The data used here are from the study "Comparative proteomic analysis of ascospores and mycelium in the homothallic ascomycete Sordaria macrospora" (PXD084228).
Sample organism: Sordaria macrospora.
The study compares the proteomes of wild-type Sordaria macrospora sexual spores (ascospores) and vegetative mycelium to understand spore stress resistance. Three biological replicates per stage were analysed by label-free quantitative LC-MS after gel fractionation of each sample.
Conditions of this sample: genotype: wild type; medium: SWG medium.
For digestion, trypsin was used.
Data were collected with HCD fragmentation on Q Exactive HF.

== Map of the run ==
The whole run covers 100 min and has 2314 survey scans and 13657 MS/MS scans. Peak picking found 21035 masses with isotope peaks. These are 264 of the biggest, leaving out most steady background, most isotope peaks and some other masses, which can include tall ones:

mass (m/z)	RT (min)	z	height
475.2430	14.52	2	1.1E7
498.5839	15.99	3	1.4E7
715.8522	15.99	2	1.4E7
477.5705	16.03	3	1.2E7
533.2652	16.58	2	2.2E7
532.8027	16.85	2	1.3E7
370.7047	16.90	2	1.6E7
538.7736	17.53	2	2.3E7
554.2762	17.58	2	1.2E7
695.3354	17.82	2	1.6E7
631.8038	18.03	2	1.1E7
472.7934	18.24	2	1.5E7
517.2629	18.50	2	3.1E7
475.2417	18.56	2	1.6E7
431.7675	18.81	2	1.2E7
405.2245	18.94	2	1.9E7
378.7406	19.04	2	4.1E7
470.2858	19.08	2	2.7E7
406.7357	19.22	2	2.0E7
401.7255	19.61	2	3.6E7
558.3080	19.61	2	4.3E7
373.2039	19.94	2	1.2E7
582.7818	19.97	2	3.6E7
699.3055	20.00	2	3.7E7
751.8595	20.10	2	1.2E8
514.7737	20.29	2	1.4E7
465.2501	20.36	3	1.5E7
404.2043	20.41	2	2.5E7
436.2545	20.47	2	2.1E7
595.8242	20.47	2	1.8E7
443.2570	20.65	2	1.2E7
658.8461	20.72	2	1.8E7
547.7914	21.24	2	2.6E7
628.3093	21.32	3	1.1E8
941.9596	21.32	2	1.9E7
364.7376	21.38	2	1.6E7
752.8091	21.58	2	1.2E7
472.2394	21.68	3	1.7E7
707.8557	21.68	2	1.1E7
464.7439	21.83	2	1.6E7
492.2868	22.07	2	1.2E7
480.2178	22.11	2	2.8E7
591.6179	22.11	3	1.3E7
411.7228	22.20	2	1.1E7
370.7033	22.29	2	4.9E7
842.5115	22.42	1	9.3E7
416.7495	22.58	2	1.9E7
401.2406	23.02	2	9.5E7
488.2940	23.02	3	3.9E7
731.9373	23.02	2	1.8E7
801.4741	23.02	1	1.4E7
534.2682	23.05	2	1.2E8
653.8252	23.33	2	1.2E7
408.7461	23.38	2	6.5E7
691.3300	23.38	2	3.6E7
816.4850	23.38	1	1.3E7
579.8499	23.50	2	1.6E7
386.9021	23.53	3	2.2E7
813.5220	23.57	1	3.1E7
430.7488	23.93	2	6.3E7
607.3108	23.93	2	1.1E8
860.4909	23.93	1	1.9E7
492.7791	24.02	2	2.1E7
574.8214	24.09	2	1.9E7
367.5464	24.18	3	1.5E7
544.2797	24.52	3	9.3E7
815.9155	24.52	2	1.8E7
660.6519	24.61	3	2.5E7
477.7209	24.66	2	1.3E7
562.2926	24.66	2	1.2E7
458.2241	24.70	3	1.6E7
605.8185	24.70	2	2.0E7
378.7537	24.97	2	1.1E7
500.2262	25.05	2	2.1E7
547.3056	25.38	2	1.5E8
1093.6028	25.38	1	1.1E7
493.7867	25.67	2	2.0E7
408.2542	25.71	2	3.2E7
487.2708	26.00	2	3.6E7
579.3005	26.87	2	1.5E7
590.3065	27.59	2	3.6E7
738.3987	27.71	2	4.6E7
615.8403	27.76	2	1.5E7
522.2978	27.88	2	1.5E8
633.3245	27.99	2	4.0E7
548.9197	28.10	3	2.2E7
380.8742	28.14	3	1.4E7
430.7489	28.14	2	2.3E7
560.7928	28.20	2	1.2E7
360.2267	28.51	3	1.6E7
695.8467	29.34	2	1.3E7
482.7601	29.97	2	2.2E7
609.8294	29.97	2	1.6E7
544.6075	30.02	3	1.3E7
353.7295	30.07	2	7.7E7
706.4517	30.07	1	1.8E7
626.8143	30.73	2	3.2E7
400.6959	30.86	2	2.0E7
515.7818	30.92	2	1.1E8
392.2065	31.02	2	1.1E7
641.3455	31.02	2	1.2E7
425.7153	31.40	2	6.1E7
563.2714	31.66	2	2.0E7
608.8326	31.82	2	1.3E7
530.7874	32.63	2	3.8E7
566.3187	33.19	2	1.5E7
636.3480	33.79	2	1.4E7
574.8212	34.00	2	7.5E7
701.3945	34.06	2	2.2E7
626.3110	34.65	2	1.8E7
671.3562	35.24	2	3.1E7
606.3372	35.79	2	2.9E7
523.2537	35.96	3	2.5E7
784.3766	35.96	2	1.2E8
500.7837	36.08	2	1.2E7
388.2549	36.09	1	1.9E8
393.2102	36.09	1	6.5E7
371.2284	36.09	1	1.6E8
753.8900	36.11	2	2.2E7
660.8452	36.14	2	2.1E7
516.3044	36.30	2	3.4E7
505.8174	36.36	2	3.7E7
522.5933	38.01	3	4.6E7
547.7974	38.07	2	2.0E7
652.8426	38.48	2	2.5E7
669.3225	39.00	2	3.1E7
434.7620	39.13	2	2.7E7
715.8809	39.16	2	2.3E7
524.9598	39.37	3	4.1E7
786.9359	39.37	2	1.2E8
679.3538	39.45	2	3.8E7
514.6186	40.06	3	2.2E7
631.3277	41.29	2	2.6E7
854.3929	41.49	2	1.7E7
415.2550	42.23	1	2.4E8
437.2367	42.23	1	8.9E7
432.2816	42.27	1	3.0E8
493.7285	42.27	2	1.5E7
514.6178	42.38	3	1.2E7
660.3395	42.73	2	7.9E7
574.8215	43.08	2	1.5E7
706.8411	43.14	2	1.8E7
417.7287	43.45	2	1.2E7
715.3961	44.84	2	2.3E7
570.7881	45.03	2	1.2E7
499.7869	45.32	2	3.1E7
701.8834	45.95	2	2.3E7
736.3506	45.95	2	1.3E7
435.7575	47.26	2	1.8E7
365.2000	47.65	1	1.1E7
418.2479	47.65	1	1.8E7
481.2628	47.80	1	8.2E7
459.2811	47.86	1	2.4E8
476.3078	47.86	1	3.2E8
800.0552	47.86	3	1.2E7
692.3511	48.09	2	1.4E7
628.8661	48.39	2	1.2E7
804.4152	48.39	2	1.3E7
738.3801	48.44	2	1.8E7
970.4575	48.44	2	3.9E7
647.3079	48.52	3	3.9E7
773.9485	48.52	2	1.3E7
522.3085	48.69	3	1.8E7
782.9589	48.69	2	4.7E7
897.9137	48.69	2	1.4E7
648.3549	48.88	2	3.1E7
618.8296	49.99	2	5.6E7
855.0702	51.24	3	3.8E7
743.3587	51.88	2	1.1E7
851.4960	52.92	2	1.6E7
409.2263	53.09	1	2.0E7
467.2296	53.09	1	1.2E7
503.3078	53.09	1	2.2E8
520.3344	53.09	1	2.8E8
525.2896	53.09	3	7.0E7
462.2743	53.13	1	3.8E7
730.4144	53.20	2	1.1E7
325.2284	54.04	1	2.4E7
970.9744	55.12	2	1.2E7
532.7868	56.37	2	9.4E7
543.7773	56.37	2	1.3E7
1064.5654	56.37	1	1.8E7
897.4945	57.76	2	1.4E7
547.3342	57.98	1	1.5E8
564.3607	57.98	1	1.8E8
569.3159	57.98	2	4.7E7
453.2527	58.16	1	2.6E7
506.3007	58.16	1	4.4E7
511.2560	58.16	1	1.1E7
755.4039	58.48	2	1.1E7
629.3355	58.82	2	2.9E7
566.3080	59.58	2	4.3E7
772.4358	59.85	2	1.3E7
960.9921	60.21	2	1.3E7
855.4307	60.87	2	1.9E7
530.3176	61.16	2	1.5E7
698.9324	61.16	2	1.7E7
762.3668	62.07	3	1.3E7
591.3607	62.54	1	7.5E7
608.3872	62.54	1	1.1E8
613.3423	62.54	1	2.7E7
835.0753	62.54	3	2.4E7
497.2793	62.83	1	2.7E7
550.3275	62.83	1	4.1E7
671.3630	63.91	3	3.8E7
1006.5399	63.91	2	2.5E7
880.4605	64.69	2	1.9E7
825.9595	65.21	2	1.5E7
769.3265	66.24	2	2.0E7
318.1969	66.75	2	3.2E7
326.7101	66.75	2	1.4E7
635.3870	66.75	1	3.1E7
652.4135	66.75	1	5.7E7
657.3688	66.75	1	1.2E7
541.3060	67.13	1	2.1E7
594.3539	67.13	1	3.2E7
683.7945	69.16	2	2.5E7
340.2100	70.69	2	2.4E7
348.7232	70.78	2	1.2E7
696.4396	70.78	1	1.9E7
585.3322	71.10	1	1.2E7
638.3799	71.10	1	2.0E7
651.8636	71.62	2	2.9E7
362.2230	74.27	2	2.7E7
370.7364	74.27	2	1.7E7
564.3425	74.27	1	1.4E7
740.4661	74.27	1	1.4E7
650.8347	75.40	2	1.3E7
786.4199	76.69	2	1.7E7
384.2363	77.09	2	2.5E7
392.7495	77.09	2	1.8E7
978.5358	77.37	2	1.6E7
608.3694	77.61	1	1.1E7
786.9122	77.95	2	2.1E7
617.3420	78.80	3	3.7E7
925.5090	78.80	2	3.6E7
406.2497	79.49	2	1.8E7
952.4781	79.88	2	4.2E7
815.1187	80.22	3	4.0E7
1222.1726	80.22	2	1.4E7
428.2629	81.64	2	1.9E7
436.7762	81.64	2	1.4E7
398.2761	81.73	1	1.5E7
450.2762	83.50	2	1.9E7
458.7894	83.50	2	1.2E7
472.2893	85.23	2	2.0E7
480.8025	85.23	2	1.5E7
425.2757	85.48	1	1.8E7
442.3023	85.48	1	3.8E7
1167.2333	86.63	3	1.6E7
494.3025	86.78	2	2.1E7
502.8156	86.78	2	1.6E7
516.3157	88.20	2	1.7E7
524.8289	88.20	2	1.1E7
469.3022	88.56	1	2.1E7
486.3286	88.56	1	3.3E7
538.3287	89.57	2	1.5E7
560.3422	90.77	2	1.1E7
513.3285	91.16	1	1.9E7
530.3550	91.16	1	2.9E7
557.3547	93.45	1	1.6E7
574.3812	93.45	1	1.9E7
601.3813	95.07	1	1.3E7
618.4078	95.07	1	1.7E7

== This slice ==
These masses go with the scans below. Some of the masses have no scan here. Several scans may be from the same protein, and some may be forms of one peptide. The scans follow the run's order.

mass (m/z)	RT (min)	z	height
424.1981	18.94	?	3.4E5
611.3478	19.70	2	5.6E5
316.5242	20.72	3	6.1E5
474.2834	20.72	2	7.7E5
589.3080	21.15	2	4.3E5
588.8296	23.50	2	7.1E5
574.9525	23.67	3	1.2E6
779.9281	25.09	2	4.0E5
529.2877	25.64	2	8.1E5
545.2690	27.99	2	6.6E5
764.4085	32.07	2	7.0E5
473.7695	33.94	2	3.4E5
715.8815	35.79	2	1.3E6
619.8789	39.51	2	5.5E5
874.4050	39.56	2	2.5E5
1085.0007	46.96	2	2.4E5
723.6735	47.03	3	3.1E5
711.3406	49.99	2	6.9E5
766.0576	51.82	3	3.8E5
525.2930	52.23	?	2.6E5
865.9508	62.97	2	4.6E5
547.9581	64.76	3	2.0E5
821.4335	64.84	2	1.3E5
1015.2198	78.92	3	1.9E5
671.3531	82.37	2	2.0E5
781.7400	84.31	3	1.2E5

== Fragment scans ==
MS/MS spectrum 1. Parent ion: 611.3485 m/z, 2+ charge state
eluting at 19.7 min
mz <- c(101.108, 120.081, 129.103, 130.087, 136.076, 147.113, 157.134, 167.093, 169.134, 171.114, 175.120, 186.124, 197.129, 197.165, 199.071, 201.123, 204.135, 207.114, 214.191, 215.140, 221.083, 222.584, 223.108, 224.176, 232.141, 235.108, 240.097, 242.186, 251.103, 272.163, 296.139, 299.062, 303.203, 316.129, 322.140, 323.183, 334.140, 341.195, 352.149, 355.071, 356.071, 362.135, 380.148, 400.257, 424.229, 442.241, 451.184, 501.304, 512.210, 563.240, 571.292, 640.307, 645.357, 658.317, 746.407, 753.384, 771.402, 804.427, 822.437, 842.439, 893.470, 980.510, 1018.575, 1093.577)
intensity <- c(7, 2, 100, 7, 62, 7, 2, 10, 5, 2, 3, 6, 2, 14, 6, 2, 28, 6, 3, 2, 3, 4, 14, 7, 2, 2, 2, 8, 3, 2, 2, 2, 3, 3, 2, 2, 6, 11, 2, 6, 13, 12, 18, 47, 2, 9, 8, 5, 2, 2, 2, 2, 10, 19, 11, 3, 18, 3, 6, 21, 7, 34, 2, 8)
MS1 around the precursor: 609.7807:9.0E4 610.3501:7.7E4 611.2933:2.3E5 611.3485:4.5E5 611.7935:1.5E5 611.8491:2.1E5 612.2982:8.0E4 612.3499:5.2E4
Assignment: KISFTGSTPVGK
Match confidence: very strong
Protein: Succinate-semialdehyde dehydrogenase (SMACR_00212, A0A8S9A7Z7)
Annotation:
| m/z | ion |
|---|---|
| 129.103 | y1-18 |
| 400.257 | y4 |
| 980.510 | y10 |
| 204.135 | y2 |
| 746.407 | y8 |
| 645.357 | y7 |
| 242.186 | b2 |
| 1093.577 | y11 |
| 224.176 | b2-18 |
| 147.113 | y1 |
| 130.087 | y1-17 |
| 893.470 | y9 |
| 101.108 | a1 |
| 822.437 | b8 |
| 186.124 | y2-18 |
| 501.304 | y5 |
| 214.191 | a2 |
| 804.427 | b8-18 |
| 303.203 | y3 |
| 323.183 | y7(2+) |
| 120.081 | imm. F |

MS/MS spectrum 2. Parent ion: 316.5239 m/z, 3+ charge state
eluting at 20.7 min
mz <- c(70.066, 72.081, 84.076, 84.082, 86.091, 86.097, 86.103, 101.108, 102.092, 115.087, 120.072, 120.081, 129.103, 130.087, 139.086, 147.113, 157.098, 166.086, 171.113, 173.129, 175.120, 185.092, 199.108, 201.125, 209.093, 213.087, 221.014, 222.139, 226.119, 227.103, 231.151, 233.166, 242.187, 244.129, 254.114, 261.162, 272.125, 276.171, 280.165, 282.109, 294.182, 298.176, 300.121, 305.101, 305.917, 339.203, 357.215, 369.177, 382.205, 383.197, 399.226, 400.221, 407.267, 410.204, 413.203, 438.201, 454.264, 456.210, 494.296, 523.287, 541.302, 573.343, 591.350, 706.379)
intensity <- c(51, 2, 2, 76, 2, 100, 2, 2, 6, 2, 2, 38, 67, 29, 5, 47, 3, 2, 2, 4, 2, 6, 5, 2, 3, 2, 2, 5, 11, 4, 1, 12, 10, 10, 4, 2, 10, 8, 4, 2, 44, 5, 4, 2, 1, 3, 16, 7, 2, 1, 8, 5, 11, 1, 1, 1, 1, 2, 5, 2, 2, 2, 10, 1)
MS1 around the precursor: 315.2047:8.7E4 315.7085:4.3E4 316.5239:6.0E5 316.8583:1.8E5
Assignment: LKDPSLFK
Match confidence: very strong
Protein: Succinate-semialdehyde dehydrogenase (SMACR_00212, A0A8S9A7Z7)
Annotation:
| m/z | ion |
|---|---|
| 86.097 | imm. L/I |
| 84.082 | imm. K-17 |
| 129.103 | y1-18 |
| 70.066 | imm. P |
| 147.113 | y1 |
| 294.182 | y2 |
| 120.081 | imm. F |
| 130.087 | y1-17 |
| 357.215 | b3 |
| 233.166 | internal LF-28 |
| 407.267 | y3 |
| 244.129 | internal KD |
| 242.187 | b2 |
| 591.350 | y5 |
| 276.171 | y2-18 |
| 185.092 | internal PS |
| 298.176 | internal PSL |
| 494.296 | y4 |
| 280.165 | internal PSL-18 |
| 173.129 | internal SL-28 |
| 300.121 | internal DPS |
| 339.203 | b3-18 |
| 157.098 | internal PS-28 |
| 213.087 | internal DP |
| 523.287 | b5-18 |
| 101.108 | imm. K |
| 282.109 | internal DPS-18 |
| 541.302 | b5 |
| 261.162 | internal LF |
| 573.343 | y5-18 |
| 201.125 | internal SL |
| 454.264 | b4 |
| 413.203 | internal DPSL |
| 706.379 | y6 |

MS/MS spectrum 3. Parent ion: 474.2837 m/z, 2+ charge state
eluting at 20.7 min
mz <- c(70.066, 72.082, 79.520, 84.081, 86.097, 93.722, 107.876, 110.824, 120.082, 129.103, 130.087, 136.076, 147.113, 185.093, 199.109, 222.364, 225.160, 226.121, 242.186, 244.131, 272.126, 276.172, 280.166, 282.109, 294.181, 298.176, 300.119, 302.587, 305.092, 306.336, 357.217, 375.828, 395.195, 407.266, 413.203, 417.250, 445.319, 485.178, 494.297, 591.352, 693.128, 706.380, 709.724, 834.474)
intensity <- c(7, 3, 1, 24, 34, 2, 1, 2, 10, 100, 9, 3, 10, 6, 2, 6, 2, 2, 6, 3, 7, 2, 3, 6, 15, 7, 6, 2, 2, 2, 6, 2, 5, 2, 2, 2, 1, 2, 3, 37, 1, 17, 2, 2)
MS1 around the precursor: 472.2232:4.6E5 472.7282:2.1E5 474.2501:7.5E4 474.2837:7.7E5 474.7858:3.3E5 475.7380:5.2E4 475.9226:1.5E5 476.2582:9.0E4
The same neutral mass as scan 2, at another charge and at about the same time. Shared peaks include scan 2's b2, b3, y1, y2, y3, y4, y5 and y6.
Assignment: LKDPSLFK
Match confidence: very strong
Protein: Succinate-semialdehyde dehydrogenase (SMACR_00212, A0A8S9A7Z7)
Annotation:
| m/z | ion |
|---|---|
| 129.103 | y1-18 |
| 591.352 | y5 |
| 86.097 | imm. L/I |
| 84.081 | imm. K-17 |
| 706.380 | y6 |
| 294.181 | y2 |
| 147.113 | y1 |
| 120.082 | imm. F |
| 130.087 | y1-17 |
| 70.066 | imm. P |
| 298.176 | internal PSL |
| 242.186 | b2 |
| 282.109 | internal DPS-18 |
| 357.217 | b3 |
| 185.093 | internal PS |
| 300.119 | internal DPS |
| 494.297 | y4 |
| 280.166 | internal PSL-18 |
| 244.131 | internal KD |
| 407.266 | y3 |
| 413.203 | internal DPSL |
| 276.172 | y2-18 |
| 225.160 | b2-17 |
| 834.474 | y7 |

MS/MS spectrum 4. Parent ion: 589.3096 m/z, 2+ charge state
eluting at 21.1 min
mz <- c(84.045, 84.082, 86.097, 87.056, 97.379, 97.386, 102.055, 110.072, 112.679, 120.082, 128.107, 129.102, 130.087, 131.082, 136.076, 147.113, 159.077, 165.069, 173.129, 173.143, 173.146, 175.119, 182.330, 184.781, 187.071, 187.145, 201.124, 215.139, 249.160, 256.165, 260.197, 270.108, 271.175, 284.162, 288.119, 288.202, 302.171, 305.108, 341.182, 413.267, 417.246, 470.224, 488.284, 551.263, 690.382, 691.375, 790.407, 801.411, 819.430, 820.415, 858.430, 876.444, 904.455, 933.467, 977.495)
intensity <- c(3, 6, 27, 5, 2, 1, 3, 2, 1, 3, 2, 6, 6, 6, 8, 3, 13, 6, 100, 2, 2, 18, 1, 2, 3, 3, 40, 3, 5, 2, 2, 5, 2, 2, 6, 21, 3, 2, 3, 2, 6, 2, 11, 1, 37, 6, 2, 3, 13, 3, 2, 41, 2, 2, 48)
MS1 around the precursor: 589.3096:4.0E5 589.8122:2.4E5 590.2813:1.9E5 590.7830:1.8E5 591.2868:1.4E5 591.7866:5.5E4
Assignment: SLTGETTAEIR
Match confidence: very strong
Protein: Uncharacterized protein (SMACR_08662, A0A8S8ZLD6)
Annotation:
| m/z | ion |
|---|---|
| 173.129 | a2 |
| 977.495 | y9 |
| 876.444 | y8 |
| 201.124 | b2 |
| 690.382 | y6 |
| 86.097 | imm. L/I |
| 288.202 | y2 |
| 175.119 | y1 |
| 159.077 | internal TG |
| 819.430 | y7 |
| 488.284 | y4 |
| 417.246 | y3 |
| 131.082 | internal TG-28 |
| 288.119 | internal TGE |
| 270.108 | internal TGE-18 |
| 215.139 | internal LT |
| 84.045 | imm. E-18 |
| 187.071 | internal GE |
| 187.145 | internal LT-28 |
| 102.055 | imm. E |
| 302.171 | b3 |
| 801.411 | y7-18 |
| 341.182 | b4-18 |
| 284.162 | b3-18 |
| 858.430 | y8-18 |
| 271.175 | y2-17 |
| 470.224 | b5-18 |

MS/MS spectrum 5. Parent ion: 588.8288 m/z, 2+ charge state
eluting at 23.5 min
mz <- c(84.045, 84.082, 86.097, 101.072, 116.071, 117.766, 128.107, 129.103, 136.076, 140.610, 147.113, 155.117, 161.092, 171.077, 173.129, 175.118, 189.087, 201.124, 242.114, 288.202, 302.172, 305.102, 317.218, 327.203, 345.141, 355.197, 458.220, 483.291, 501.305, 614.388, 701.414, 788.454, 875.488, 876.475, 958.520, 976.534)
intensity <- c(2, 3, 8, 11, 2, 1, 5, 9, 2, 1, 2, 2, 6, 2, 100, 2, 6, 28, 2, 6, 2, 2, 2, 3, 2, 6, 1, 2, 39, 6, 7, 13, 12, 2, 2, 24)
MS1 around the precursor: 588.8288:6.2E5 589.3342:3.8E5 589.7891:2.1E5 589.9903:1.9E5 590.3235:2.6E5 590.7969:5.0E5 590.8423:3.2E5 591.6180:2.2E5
Assignment: TVTSSSLPSGLK
Match confidence: very strong
Protein: NEDD8-activating enzyme E1 regulatory subunit (SMACR_03792, A0A8S9A5Z7)
Annotation:
| m/z | ion |
|---|---|
| 173.129 | a2 |
| 501.305 | y5 |
| 201.124 | b2 |
| 976.534 | y10 |
| 788.454 | y8 |
| 875.488 | y9 |
| 129.103 | y1-18 |
| 86.097 | imm. L/I |
| 701.414 | y7 |
| 189.087 | internal TS |
| 161.092 | internal TS-28 |
| 355.197 | internal LPSG |
| 614.388 | y6 |
| 84.082 | imm. K-17 |
| 147.113 | y1 |
| 171.077 | internal TS-18 |
| 483.291 | y5-18 |
| 958.520 | y10-18 |
| 302.172 | b3 |
| 242.114 | internal PSG |
| 317.218 | y3 |
| 458.220 | b5-18 |

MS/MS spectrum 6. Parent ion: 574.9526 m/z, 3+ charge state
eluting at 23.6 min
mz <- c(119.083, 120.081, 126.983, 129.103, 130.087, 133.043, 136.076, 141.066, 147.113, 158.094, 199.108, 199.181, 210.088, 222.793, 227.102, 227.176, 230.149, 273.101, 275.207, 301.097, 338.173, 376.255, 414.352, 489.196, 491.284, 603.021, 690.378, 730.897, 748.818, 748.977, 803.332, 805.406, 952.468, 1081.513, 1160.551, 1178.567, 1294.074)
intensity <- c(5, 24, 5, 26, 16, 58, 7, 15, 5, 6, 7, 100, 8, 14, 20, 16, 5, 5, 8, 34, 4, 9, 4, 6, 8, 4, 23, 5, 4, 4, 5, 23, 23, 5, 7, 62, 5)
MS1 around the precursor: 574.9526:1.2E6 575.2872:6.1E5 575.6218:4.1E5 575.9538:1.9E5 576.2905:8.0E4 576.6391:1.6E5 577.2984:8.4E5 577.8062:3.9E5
Assignment: LIGTC(+57.02)PEFDAQDTKK
Match confidence: very strong
Protein: Succinate-semialdehyde dehydrogenase (SMACR_00212, A0A8S9A7Z7)
Annotation:
| m/z | ion |
|---|---|
| 199.181 | a2 |
| 1178.567 | y10 |
| 133.043 | imm. C(cam) |
| 129.103 | y1-18 |
| 120.081 | imm. F |
| 952.468 | y8 |
| 805.406 | y7 |
| 690.378 | y6 |
| 227.102 | internal PE |
| 227.176 | b2 |
| 130.087 | y1-17 |
| 376.255 | y3 |
| 275.207 | y2 |
| 491.284 | y4 |
| 199.108 | internal PE-28 |
| 1160.551 | y10-18 |
| 489.196 | internal PEFD |
| 147.113 | y1 |
| 1081.513 | y9 |
| 230.149 | internal TK |

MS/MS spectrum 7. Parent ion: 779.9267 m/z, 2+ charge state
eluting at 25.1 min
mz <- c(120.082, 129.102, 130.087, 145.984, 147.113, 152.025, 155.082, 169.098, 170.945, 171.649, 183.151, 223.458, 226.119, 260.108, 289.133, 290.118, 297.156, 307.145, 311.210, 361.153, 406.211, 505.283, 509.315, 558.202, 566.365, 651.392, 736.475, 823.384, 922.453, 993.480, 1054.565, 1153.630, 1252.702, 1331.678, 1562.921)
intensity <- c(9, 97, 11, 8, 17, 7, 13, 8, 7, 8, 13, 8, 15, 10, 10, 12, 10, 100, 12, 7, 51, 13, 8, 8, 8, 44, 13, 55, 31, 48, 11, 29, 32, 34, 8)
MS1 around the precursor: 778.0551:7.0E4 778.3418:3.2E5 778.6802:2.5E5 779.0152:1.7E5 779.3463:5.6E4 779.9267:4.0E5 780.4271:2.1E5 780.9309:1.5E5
Assignment: KVGPALAVGC(+57.02)TVVC(+57.02)K
Match confidence: very strong
Protein: Succinate-semialdehyde dehydrogenase (SMACR_00212, A0A8S9A7Z7)
Annotation:
| m/z | ion |
|---|---|
| 307.145 | y2 |
| 129.102 | y1-18 |
| 823.384 | y7 |
| 406.211 | y3 |
| 993.480 | y9 |
| 1331.678 | y13 |
| 1252.702 | b13 |
| 922.453 | y8 |
| 1153.630 | b12 |
| 147.113 | y1 |
| 226.119 | internal GPA |
| 505.283 | y4 |
| 736.475 | b8 |
| 155.082 | internal GP |
| 290.118 | y2-17 |
| 1054.565 | b11 |
| 130.087 | y1-17 |
| 289.133 | y2-18 |
| 260.108 | internal VC(+57.02) |
| 566.365 | b6 |
| 169.098 | internal PA |
| 361.153 | internal C(+57.02)TV |

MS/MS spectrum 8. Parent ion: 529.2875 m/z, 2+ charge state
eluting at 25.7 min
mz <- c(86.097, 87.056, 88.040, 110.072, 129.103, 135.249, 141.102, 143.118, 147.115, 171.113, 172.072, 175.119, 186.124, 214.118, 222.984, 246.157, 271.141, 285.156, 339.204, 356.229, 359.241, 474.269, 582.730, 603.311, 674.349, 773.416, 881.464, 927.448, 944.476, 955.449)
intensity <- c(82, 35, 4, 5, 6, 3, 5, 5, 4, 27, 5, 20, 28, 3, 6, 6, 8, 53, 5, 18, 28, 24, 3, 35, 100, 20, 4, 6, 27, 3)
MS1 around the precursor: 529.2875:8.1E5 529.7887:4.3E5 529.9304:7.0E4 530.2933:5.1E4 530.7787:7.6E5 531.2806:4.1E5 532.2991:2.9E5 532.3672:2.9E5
Assignment: LGNVAEDLAR
Match confidence: very strong
Protein: NEDD8-activating enzyme E1 regulatory subunit (SMACR_03792, A0A8S9A5Z7)
Annotation:
| m/z | ion |
|---|---|
| 674.349 | y6 |
| 86.097 | imm. L/I |
| 285.156 | b3 |
| 87.056 | imm. N |
| 603.311 | y5 |
| 186.124 | internal NV-28 |
| 359.241 | y3 |
| 171.113 | b2 |
| 944.476 | y9 |
| 474.269 | y4 |
| 175.119 | y1 |
| 773.416 | y7 |
| 271.141 | internal GNV |
| 927.448 | y9-17 |
| 246.157 | y2 |
| 143.118 | a2 |
| 172.072 | internal GN |
| 88.040 | imm. D |
| 214.118 | internal NV |

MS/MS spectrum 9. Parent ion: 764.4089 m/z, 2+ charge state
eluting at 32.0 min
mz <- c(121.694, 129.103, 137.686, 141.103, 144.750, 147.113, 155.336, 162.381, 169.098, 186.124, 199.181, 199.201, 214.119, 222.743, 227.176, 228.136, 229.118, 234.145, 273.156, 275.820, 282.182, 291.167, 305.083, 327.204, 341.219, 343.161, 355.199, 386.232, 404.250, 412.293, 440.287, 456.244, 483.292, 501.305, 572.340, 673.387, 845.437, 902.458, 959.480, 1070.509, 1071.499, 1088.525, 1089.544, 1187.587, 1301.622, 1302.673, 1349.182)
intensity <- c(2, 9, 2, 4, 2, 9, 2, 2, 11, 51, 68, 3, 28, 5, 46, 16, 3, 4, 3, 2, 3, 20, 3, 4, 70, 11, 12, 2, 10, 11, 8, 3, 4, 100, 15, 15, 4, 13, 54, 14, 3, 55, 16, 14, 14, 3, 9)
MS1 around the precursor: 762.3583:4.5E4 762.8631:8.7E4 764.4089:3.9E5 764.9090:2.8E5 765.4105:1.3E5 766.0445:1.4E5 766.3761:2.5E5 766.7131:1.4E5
Assignment: LINVEGGGDTAPLGSK
Match confidence: very strong
Protein: NEDD8-activating enzyme E1 regulatory subunit (SMACR_03792, A0A8S9A5Z7)
Annotation:
| m/z | ion |
|---|---|
| 501.305 | y5 |
| 341.219 | b3 |
| 199.181 | a2 |
| 1088.525 | y12 |
| 959.480 | y11 |
| 186.124 | internal NV-28 |
| 227.176 | b2 |
| 214.119 | internal NV |
| 291.167 | y3 |
| 228.136 | internal IN |
| 572.340 | y6 |
| 673.387 | y7 |
| 1301.622 | y14 |
| 1070.509 | y12-18 |
| 1187.587 | y13 |
| 902.458 | y10 |
| 355.199 | internal PLGS |
| 343.161 | internal NVE |
| 169.098 | internal AP |
| 412.293 | a4 |
| 404.250 | y4 |
| 147.113 | y1 |
| 129.103 | y1-18 |
| 440.287 | b4 |
| 483.292 | y5-18 |
| 845.437 | y9 |
| 141.103 | internal AP-28 |
| 234.145 | y2 |
| 327.204 | internal INV |
| 273.156 | y3-18 |
| 456.244 | internal INVE |
| 282.182 | internal APL |
| 229.118 | internal VE |
| 1071.499 | y12-17 |

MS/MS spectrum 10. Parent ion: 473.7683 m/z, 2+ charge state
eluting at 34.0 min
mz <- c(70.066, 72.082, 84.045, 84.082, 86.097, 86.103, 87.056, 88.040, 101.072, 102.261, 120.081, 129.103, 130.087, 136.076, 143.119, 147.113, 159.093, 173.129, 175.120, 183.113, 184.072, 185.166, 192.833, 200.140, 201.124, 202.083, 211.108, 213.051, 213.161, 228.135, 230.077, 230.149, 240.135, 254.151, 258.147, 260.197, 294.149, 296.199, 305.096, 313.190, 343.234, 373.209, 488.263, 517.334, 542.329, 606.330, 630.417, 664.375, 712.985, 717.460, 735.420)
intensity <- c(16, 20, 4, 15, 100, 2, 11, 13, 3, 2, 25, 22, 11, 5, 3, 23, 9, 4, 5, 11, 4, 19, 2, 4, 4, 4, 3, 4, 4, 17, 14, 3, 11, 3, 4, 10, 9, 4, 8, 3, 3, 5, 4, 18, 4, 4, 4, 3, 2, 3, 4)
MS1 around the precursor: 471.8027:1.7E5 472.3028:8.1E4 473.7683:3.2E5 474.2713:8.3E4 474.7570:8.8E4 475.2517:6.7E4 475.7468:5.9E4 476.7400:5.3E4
Assignment: NDSLGSLLK
Match confidence: moderate
Protein: NEDD8-activating enzyme E1 regulatory subunit (SMACR_03792, A0A8S9A5Z7), if the peptide is right
Annotation:
| m/z | ion |
|---|---|
| 86.097 | imm. L/I |
| 147.113 | y1 |
| 129.103 | y1-18 |
| 517.334 | y5 |
| 84.082 | imm. K-17 |
| 230.077 | b2 |
| 88.040 | imm. D |
| 240.135 | internal SLG-18 |
| 130.087 | y1-17 |
| 183.113 | internal SL-18 |
| 87.056 | a1 |
| 260.197 | y2 |
| 630.417 | y6 |
| 173.129 | internal SL-28 |
| 202.083 | a2 |
| 258.147 | internal SLG |
| 201.124 | internal SL |
| 213.051 | b2-17 |
| 717.460 | y7 |

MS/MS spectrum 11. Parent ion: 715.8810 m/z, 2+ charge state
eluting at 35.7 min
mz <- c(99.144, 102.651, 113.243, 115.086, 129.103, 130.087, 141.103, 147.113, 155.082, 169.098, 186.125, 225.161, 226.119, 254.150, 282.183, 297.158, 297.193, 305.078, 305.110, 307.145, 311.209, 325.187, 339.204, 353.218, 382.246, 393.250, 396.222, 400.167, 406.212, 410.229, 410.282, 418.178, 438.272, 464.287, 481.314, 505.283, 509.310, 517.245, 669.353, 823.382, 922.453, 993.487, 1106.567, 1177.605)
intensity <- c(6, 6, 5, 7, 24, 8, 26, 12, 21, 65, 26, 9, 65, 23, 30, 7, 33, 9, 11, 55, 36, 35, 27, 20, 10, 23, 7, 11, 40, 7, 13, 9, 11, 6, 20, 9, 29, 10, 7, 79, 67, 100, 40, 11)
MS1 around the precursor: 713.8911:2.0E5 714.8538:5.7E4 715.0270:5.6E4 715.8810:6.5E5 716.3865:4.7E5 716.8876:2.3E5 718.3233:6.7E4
Relative to scan 7, this peptide measures about 128.09 Da lighter. Recurring here: scan 7's y1, y2, y3, y4, y7, y8 and y9. Shifted by that mass: that scan's b6 to 438.272 (b5 here).
Assignment: VGPALAVGC(+57.02)TVVC(+57.02)K
Match confidence: very strong
Protein: Succinate-semialdehyde dehydrogenase (SMACR_00212, A0A8S9A7Z7)
Annotation:
| m/z | ion |
|---|---|
| 993.487 | y9 |
| 823.382 | y7 |
| 922.453 | y8 |
| 169.098 | internal PA |
| 226.119 | internal GPA |
| 307.145 | y2 |
| 406.212 | y3 |
| 1106.567 | y10 |
| 325.187 | b4 |
| 297.193 | a4 |
| 282.183 | internal PAL |
| 509.310 | b6 |
| 339.204 | internal GPAL |
| 141.103 | internal PA-28 |
| 129.103 | a2 |
| 254.150 | b3 |
| 155.082 | internal GP |
| 353.218 | internal PALA |
| 481.314 | a6 |
| 147.113 | y1 |
| 438.272 | b5 |
| 1177.605 | y11 |
| 505.283 | y4 |
| 418.178 | internal VGC(+57.02)T |
| 130.087 | y1-17 |

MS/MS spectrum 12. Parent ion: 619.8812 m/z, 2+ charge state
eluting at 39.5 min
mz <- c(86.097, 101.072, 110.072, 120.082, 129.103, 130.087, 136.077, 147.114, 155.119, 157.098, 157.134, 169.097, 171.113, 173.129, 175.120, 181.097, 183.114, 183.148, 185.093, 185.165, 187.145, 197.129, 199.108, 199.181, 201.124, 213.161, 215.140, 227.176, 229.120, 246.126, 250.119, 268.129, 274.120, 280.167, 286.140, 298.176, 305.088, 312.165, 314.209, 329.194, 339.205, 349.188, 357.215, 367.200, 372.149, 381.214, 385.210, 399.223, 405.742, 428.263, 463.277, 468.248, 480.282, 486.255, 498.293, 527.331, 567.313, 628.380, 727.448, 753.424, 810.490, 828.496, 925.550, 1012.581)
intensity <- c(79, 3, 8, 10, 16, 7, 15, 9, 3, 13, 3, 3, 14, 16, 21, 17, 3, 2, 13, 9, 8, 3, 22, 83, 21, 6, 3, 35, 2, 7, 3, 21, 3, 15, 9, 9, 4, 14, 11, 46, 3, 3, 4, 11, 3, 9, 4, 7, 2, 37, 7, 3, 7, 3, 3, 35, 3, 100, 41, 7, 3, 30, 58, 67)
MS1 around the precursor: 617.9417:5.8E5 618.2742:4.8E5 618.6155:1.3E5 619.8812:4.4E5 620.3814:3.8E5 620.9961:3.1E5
Assignment: LISPTVTVVPGR
Match confidence: very strong
Protein: Uncharacterized protein (SMACR_08662, A0A8S8ZLD6)
Annotation:
| m/z | ion |
|---|---|
| 628.380 | y6 |
| 199.181 | a2 |
| 86.097 | imm. L/I |
| 1012.581 | y10 |
| 925.550 | y9 |
| 329.194 | y3 |
| 727.448 | y7 |
| 428.263 | y4 |
| 527.331 | y5 |
| 227.176 | b2 |
| 828.496 | y8 |
| 199.108 | internal PT |
| 175.120 | y1 |
| 268.129 | internal SPT-18 |
| 201.124 | internal IS |
| 181.097 | internal PT-18 |
| 173.129 | internal IS-28 |
| 280.167 | internal ISP-18 |
| 312.165 | y3-17 |
| 171.113 | internal PT-28 |
| 185.093 | internal SP |
| 157.098 | internal SP-28 |
| 314.209 | b3 |
| 298.176 | internal ISP |
| 286.140 | internal SPT |
| 399.223 | internal ISPT |
| 463.277 | y9(2+) |
| 385.210 | internal SPTV |
| 183.114 | internal IS-18 |
| 197.129 | internal VP |
| 498.293 | internal PTVTV |
| 810.490 | y8-18 |
| 405.742 | y8-18(2+) |

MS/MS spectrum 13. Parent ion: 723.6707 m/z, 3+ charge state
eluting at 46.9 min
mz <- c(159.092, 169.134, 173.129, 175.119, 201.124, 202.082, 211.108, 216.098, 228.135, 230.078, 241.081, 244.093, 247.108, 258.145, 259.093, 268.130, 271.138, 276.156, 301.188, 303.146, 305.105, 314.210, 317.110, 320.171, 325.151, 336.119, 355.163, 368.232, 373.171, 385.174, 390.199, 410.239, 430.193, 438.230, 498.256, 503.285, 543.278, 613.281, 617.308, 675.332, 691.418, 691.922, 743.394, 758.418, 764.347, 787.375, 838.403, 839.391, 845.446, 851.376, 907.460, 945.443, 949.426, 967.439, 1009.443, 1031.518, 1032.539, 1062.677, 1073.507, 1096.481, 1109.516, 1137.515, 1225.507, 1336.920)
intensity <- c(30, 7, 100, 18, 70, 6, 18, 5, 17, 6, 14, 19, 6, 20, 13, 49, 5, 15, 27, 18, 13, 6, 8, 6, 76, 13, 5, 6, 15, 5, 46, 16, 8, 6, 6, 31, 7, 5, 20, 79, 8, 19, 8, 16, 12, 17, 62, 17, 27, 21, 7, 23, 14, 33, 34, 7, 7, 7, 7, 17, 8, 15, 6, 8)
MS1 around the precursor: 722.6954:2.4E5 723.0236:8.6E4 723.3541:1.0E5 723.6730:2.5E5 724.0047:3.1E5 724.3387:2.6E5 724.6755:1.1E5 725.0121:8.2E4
Assignment: SLLSDNLSNEEEYGDINEK
Match confidence: very strong
Protein: NEDD8-activating enzyme E1 regulatory subunit (SMACR_03792, A0A8S9A5Z7)
Annotation:
| m/z | ion |
|---|---|
| 173.129 | a2 |
| 675.332 | y6 |
| 201.124 | b2 |
| 838.403 | y7 |
| 390.199 | y3 |
| 967.439 | y8 |
| 503.285 | y4 |
| 258.145 | y2-18 |
| 244.093 | internal NE |
| 228.135 | internal NL |
| 1096.481 | y9 |
| 373.171 | y3-17 |
| 276.156 | y2 |
| 241.081 | internal EE-18 |
| 949.426 | y8-18 |
| 259.093 | internal EE |
| 336.119 | internal YGD |
| 317.110 | internal SDN |
| 743.394 | b7 |
| 430.193 | internal LSDN |
| 1073.507 | b10 |
| 230.078 | internal DN |
| 202.082 | internal SN |
| 314.210 | b3 |
| 498.256 | b5-18 |
| 613.281 | b6-17 |
| 216.098 | internal NE-28 |

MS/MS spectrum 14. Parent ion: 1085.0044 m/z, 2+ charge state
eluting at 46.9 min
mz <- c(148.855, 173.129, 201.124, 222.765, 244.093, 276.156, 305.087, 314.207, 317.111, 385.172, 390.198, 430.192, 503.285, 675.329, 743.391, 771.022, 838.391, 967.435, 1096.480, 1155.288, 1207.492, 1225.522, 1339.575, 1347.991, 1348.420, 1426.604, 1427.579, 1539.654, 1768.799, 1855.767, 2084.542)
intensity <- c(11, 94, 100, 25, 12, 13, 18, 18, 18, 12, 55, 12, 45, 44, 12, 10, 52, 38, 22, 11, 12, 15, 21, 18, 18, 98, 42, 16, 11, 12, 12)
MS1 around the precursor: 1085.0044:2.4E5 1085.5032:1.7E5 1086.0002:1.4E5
The same neutral mass as scan 13, at another charge and at about the same time. Recurring here: that scan's b7, y2, y3, y4, y6, y7, y8 and y9.
Assignment: SLLSDNLSNEEEYGDINEK
Match confidence: very strong
Protein: NEDD8-activating enzyme E1 regulatory subunit (SMACR_03792, A0A8S9A5Z7)
Annotation:
| m/z | ion |
|---|---|
| 201.124 | b2 |
| 1426.604 | y12 |
| 173.129 | a2 |
| 390.198 | y3 |
| 838.391 | y7 |
| 503.285 | y4 |
| 675.329 | y6 |
| 967.435 | y8 |
| 1096.480 | y9 |
| 1339.575 | y11 |
| 314.207 | b3 |
| 317.111 | internal SDN |
| 1539.654 | y13 |
| 1225.522 | y10 |
| 276.156 | y2 |
| 244.093 | internal NE |
| 1855.767 | y16 |
| 1207.492 | y10-18 |
| 743.391 | b7 |
| 430.192 | internal LSDN |

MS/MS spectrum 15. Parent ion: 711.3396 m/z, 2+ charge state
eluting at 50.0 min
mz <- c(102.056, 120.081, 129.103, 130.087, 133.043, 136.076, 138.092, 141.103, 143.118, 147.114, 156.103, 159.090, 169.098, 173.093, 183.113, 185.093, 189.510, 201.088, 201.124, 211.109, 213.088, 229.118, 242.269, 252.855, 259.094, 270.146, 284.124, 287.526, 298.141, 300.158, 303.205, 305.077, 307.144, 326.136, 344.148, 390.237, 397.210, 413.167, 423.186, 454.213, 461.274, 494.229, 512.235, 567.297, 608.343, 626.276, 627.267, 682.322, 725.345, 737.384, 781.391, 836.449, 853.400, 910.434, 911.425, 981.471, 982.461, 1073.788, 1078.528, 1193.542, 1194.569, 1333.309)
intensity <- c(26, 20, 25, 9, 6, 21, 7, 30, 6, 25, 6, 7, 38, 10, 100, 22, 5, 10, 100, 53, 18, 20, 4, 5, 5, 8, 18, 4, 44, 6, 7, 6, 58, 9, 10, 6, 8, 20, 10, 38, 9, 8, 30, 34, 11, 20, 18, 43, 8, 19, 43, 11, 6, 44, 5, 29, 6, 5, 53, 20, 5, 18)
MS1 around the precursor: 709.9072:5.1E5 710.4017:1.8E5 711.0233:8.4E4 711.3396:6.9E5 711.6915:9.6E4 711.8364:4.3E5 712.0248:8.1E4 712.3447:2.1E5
Assignment: EVDPAEVDLFC(+57.02)K
Match confidence: very strong
Protein: NEDD8-activating enzyme E1 regulatory subunit (SMACR_03792, A0A8S9A5Z7)
Annotation:
| m/z | ion |
|---|---|
| 201.124 | a2 |
| 307.144 | y2 |
| 1078.528 | y9 |
| 211.109 | b2-18 |
| 298.141 | internal PAE |
| 910.434 | y7 |
| 682.322 | y5 |
| 781.391 | y6 |
| 454.213 | y3 |
| 169.098 | internal PA |
| 567.297 | y4 |
| 141.103 | internal PA-28 |
| 512.235 | b5 |
| 981.471 | y8 |
| 102.056 | a1 |
| 129.103 | y1-18 |
| 147.114 | y1 |
| 185.093 | internal DP-28 |
| 229.118 | b2 |
| 1193.542 | y10 |
| 120.081 | imm. F |
| 413.167 | internal DPAE |
| 213.088 | internal DP |
| 284.124 | internal DPA |
| 423.186 | b4-18 |
| 344.148 | b3 |
| 201.088 | internal AE |
| 173.093 | internal AE-28 |
| 326.136 | b3-18 |
| 130.087 | y1-17 |
| 494.229 | b5-18 |
| 397.210 | internal PAEV |
| 133.043 | imm. C(cam) |
| 300.158 | internal AEV |

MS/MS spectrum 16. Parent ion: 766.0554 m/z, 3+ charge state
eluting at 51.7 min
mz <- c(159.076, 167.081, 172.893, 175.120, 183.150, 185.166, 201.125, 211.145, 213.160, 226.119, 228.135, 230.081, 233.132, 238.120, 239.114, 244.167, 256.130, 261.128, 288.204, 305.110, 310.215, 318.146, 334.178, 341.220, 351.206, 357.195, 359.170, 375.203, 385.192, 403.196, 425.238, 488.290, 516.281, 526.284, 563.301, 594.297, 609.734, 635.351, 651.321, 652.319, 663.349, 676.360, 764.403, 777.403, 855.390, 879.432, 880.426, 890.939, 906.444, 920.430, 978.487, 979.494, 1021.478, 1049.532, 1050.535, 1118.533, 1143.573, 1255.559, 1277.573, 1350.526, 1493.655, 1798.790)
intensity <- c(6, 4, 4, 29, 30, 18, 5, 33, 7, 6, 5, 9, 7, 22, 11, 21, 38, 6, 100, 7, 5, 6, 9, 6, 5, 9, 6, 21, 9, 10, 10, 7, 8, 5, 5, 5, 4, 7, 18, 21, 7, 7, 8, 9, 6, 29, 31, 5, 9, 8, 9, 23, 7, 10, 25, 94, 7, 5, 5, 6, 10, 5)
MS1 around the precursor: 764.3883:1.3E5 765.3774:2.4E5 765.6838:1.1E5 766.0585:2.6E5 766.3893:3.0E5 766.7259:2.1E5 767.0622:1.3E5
Assignment: LPGTFPIVDTHPDETATTDLR
Match confidence: strong
Protein: NEDD8-activating enzyme E1 regulatory subunit (SMACR_03792, A0A8S9A5Z7)
Annotation:
| m/z | ion |
|---|---|
| 288.204 | y2 |
| 1118.533 | y10 |
| 256.130 | internal PGT |
| 211.145 | b2 |
| 183.150 | a2 |
| 175.120 | y1 |
| 238.120 | internal PGT-18 |
| 403.196 | internal PGTF |
| 425.238 | internal PIVD |
| 906.444 | y8 |
| 777.403 | y7 |
| 516.281 | b5 |
| 488.290 | a5 |
| 1021.478 | y9 |
| 676.360 | y6 |
| 663.349 | internal PIVDTH |
| 351.206 | b4-18 |
| 890.939 | y16(2+) |
| 526.284 | internal PIVDT |
| 310.215 | internal PIV |

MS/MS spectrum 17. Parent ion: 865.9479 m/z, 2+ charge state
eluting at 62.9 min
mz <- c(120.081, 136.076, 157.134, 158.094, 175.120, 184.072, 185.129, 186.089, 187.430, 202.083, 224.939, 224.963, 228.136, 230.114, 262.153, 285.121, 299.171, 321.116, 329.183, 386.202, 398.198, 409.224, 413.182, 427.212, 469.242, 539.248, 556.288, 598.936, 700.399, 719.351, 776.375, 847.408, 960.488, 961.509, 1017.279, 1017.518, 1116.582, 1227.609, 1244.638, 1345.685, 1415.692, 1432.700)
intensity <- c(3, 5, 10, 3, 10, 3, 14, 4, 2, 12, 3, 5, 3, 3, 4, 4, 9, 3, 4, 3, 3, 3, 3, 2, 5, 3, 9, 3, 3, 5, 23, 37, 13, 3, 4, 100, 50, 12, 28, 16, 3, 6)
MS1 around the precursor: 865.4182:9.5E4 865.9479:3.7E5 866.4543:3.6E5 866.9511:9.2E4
Assignment: LANSTQVGLAGYFFSR
Match confidence: very strong
Protein: Succinate-semialdehyde dehydrogenase (SMACR_00212, A0A8S9A7Z7)
Annotation:
| m/z | ion |
|---|---|
| 1017.518 | y9 |
| 1116.582 | y10 |
| 847.408 | y7 |
| 1244.638 | y11 |
| 776.375 | y6 |
| 1345.685 | y12 |
| 185.129 | b2 |
| 960.488 | y8 |
| 202.083 | internal NS |
| 1227.609 | y11-17 |
| 157.134 | a2 |
| 175.120 | y1 |
| 556.288 | y4 |
| 299.171 | b3 |
| 1432.700 | y13 |
| 469.242 | b5-18 |
| 719.351 | y5 |
| 136.076 | imm. Y |
| 262.153 | y2 |
| 329.183 | internal TQV |
| 186.089 | internal AN |
| 184.072 | internal NS-18 |
| 386.202 | b4 |
| 228.136 | internal QV |
| 230.114 | internal TQ |
| 409.224 | y3 |
| 1415.692 | y13-17 |
| 120.081 | imm. F |
| 158.094 | y1-17 |

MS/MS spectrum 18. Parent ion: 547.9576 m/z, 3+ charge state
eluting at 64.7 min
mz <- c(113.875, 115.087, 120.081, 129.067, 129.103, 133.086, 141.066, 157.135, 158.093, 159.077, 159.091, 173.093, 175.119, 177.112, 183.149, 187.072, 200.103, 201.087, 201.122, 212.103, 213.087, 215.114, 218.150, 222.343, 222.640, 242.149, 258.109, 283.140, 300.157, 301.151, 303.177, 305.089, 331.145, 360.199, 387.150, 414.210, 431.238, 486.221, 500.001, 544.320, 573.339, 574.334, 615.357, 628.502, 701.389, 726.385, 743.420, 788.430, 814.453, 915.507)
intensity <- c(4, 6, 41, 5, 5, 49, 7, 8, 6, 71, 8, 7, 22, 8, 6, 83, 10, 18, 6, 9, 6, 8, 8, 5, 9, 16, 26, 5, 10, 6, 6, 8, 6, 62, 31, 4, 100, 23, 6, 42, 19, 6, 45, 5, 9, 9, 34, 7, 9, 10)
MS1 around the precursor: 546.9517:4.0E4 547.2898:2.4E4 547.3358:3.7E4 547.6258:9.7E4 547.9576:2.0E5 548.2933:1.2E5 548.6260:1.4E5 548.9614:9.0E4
Assignment: DAAEVLQTAQAIAGAGR
Match confidence: very strong
Protein: NEDD8-activating enzyme E1 regulatory subunit (SMACR_03792, A0A8S9A5Z7)
Annotation:
| m/z | ion |
|---|---|
| 431.238 | y5 |
| 187.072 | b2 |
| 159.077 | a2 |
| 360.199 | y4 |
| 615.357 | y7 |
| 544.320 | y6 |
| 743.420 | y8 |
| 387.150 | b4 |
| 258.109 | b3 |
| 486.221 | b5 |
| 175.119 | y1 |
| 201.087 | internal AE |
| 242.149 | internal LQ |
| 300.157 | internal AEV |
| 915.507 | y10 |
| 200.103 | internal AQ |
| 726.385 | y8-17 |
| 814.453 | y9 |
| 215.114 | y2-17 |
| 173.093 | internal TA |
| 158.093 | y1-17 |
| 301.151 | internal QTA |
| 303.177 | y3 |
| 129.067 | internal AG |
| 283.140 | internal QTA-18 |
| 414.210 | y5-17 |

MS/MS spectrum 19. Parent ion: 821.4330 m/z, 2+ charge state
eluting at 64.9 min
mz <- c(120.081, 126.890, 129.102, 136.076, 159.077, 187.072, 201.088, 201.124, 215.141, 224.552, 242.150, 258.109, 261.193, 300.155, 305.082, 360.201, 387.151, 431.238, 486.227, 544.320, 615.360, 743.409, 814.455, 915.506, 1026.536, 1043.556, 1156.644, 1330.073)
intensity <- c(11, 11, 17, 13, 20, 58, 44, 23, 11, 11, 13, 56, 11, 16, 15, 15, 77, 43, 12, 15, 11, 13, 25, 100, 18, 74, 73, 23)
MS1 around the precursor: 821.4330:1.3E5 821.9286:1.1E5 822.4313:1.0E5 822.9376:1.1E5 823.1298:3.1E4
Same neutral mass as scan 18, in a different charge state and at about the same time. The peaks in common include that scan's b5, y4, y5, y6, y7, y8, y9 and y10.
Assignment: DAAEVLQTAQAIAGAGR
Match confidence: very strong
Protein: NEDD8-activating enzyme E1 regulatory subunit (SMACR_03792, A0A8S9A5Z7)
Annotation:
| m/z | ion |
|---|---|
| 915.506 | y10 |
| 387.151 | b4 |
| 1043.556 | y11 |
| 1156.644 | y12 |
| 187.072 | b2 |
| 258.109 | b3 |
| 201.088 | internal AE |
| 431.238 | y5 |
| 814.455 | y9 |
| 159.077 | a2 |
| 1026.536 | y11-17 |
| 300.155 | internal AEV |
| 544.320 | y6 |
| 360.201 | y4 |
| 242.150 | internal LQ |
| 743.409 | y8 |
| 486.227 | b5 |
| 615.360 | y7 |

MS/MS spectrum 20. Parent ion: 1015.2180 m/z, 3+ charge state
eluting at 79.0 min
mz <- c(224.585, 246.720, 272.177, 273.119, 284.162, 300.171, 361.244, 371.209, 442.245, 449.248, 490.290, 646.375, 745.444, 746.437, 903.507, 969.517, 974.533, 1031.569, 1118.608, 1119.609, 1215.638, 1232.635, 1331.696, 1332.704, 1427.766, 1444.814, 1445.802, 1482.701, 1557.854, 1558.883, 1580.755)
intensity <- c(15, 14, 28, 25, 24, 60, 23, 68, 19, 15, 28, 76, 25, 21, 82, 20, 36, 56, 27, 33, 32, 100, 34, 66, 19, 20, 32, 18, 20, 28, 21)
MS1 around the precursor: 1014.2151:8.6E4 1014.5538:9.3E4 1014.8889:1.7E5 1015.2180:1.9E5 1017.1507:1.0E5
Assignment: LWAASGQAALESANILLVNSGAGTVGVETLK at M+3
Match confidence: weak
Close rivals: LWAASGQAALESAN(+0.98)ILLVNSGAGTVGVETLK at M+2 - weak
The extra dalton could be deamidation or an isotope peak.
Protein: NEDD8-activating enzyme E1 regulatory subunit (SMACR_03792, A0A8S9A5Z7)
Annotation for the first candidate:
| m/z | ion |
|---|---|
| 1232.635 | y13 |
| 903.507 | y9 |
| 646.375 | y6 |
| 371.209 | b3 |
| 1332.704 | y14 M+1 |
| 300.171 | b2 |
| 1031.569 | y11 |
| 974.533 | y10 |
| 1331.696 | y14 |
| 1119.609 | y23-18(2+) |
| 1215.638 | y13-17 |
| 272.177 | a2 |
| 490.290 | y4 |
| 1118.608 | y12 |
| 273.119 | internal SGQ |
| 745.444 | y7 |
| 361.244 | y3 |
| 969.517 | b10 |
| 1557.854 | y16 |
| 1444.814 | y15 |
| 442.245 | b4 |
| 1427.766 | y15-17 |

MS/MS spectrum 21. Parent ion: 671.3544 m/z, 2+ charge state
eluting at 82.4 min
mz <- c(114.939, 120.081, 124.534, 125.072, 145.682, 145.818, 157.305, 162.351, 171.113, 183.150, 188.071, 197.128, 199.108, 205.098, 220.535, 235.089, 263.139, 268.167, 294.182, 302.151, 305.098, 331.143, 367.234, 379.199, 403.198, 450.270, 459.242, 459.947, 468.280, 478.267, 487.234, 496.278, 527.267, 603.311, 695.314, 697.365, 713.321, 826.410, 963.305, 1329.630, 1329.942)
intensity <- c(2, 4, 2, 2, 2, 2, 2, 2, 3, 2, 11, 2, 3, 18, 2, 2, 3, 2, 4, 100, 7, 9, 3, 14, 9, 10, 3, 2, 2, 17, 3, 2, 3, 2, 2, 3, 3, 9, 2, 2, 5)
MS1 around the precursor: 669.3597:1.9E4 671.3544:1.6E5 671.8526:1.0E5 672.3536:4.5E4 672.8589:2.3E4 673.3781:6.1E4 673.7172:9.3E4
Assignment: EPIGVC(+57.02)GLITPW
Match confidence: very strong
Protein: Succinate-semialdehyde dehydrogenase (SMACR_00212, A0A8S9A7Z7)
Annotation:
| m/z | ion |
|---|---|
| 302.151 | y2 |
| 205.098 | y1 |
| 478.267 | b5-18 |
| 379.199 | b4-18 |
| 403.198 | y3 |
| 331.143 | internal C(+57.02)GL |
| 826.410 | b8 |
| 171.113 | internal IG |
| 199.108 | a2 |
| 367.234 | internal PIGV |
| 527.267 | internal PIGVC(+57.02) |
| 496.278 | b5 |
| 268.167 | internal PIG |
| 468.280 | a5 |
| 695.314 | b7-18 |

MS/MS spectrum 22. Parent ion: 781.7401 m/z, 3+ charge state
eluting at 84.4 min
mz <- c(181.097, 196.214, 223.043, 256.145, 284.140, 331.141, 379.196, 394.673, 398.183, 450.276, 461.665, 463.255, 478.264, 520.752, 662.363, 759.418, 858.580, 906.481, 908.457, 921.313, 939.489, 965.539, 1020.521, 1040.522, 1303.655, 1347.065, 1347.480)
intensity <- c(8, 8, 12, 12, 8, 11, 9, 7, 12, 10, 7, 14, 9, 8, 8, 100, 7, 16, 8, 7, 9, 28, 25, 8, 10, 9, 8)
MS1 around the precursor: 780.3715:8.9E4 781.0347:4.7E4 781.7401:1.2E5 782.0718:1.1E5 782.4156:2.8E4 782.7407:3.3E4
Assignment: EPIGVC(+57.02)GLITPWNFPAAMITR
Match confidence: strong
Protein: Succinate-semialdehyde dehydrogenase (SMACR_00212, A0A8S9A7Z7)
Annotation:
| m/z | ion |
|---|---|
| 759.418 | y7 |
| 1020.521 | y9 |
| 906.481 | y8 |
| 398.183 | internal PWN |
| 256.145 | internal PW-28 |
| 331.141 | internal C(+57.02)GL |
| 1303.655 | y11 |
| 478.264 | b5-18 |
| 379.196 | b4-18 |
| 939.489 | b9 |
| 284.140 | internal PW |
| 662.363 | y6 |

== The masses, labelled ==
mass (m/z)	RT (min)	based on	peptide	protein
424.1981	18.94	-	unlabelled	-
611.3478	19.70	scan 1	KISFTGSTPVGK	Succinate-semialdehyde dehydrogenase (A0A8S9A7Z7)
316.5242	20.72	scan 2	LKDPSLFK	Succinate-semialdehyde dehydrogenase (A0A8S9A7Z7)
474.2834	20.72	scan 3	LKDPSLFK	Succinate-semialdehyde dehydrogenase (A0A8S9A7Z7)
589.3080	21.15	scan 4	SLTGETTAEIR	Uncharacterized protein (A0A8S8ZLD6)
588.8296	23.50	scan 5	TVTSSSLPSGLK	NEDD8-activating enzyme E1 regulatory subunit (A0A8S9A5Z7)
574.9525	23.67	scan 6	LIGTC(+57.02)PEFDAQDTKK	Succinate-semialdehyde dehydrogenase (A0A8S9A7Z7)
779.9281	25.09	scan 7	KVGPALAVGC(+57.02)TVVC(+57.02)K	Succinate-semialdehyde dehydrogenase (A0A8S9A7Z7)
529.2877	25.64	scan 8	LGNVAEDLAR	NEDD8-activating enzyme E1 regulatory subunit (A0A8S9A5Z7)
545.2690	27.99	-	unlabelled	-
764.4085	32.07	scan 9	LINVEGGGDTAPLGSK	NEDD8-activating enzyme E1 regulatory subunit (A0A8S9A5Z7)
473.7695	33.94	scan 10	NDSLGSLLK (uncertain)	NEDD8-activating enzyme E1 regulatory subunit (A0A8S9A5Z7), if the peptide is right
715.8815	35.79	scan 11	VGPALAVGC(+57.02)TVVC(+57.02)K	Succinate-semialdehyde dehydrogenase (A0A8S9A7Z7)
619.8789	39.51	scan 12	LISPTVTVVPGR	Uncharacterized protein (A0A8S8ZLD6)
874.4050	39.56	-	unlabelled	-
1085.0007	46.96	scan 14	SLLSDNLSNEEEYGDINEK	NEDD8-activating enzyme E1 regulatory subunit (A0A8S9A5Z7)
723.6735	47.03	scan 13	SLLSDNLSNEEEYGDINEK	NEDD8-activating enzyme E1 regulatory subunit (A0A8S9A5Z7)
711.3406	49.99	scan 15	EVDPAEVDLFC(+57.02)K	NEDD8-activating enzyme E1 regulatory subunit (A0A8S9A5Z7)
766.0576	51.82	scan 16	LPGTFPIVDTHPDETATTDLR	NEDD8-activating enzyme E1 regulatory subunit (A0A8S9A5Z7)
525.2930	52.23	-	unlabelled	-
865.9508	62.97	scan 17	LANSTQVGLAGYFFSR	Succinate-semialdehyde dehydrogenase (A0A8S9A7Z7)
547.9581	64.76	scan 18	DAAEVLQTAQAIAGAGR	NEDD8-activating enzyme E1 regulatory subunit (A0A8S9A5Z7)
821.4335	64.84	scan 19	DAAEVLQTAQAIAGAGR	NEDD8-activating enzyme E1 regulatory subunit (A0A8S9A5Z7)
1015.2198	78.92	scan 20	LWAASGQAALESANILLVNSGAGTVGVETLK at M+3 (uncertain)	NEDD8-activating enzyme E1 regulatory subunit (A0A8S9A5Z7)
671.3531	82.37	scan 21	EPIGVC(+57.02)GLITPW	Succinate-semialdehyde dehydrogenase (A0A8S9A7Z7)
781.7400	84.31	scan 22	EPIGVC(+57.02)GLITPWNFPAAMITR	Succinate-semialdehyde dehydrogenase (A0A8S9A7Z7)

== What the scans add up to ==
- Scans 1, 2, 3, 6, 7, 11, 17, 21 and 22: 8 peptides of Succinate-semialdehyde dehydrogenase (SMACR_00212, A0A8S9A7Z7). These scans cover residues 46-53, 82-96, 189-224, 274-285 and 454-469 of its 537 residues.
- Scans 4 and 12: 2 peptides of Uncharacterized protein (SMACR_08662, A0A8S8ZLD6). These scans cover residues 241-251 and 349-360 of its 450 residues.
- Scans 5, 8, 9, 13, 14, 15, 16, 18, 19 and 20: 8 peptides of NEDD8-activating enzyme E1 regulatory subunit (SMACR_03792, A0A8S9A5Z7). These scans cover residues 29-59, 179-199, 290-301, 365-393, 400-415 and 470-498 of its 548 residues. Scan 10 may belong here too.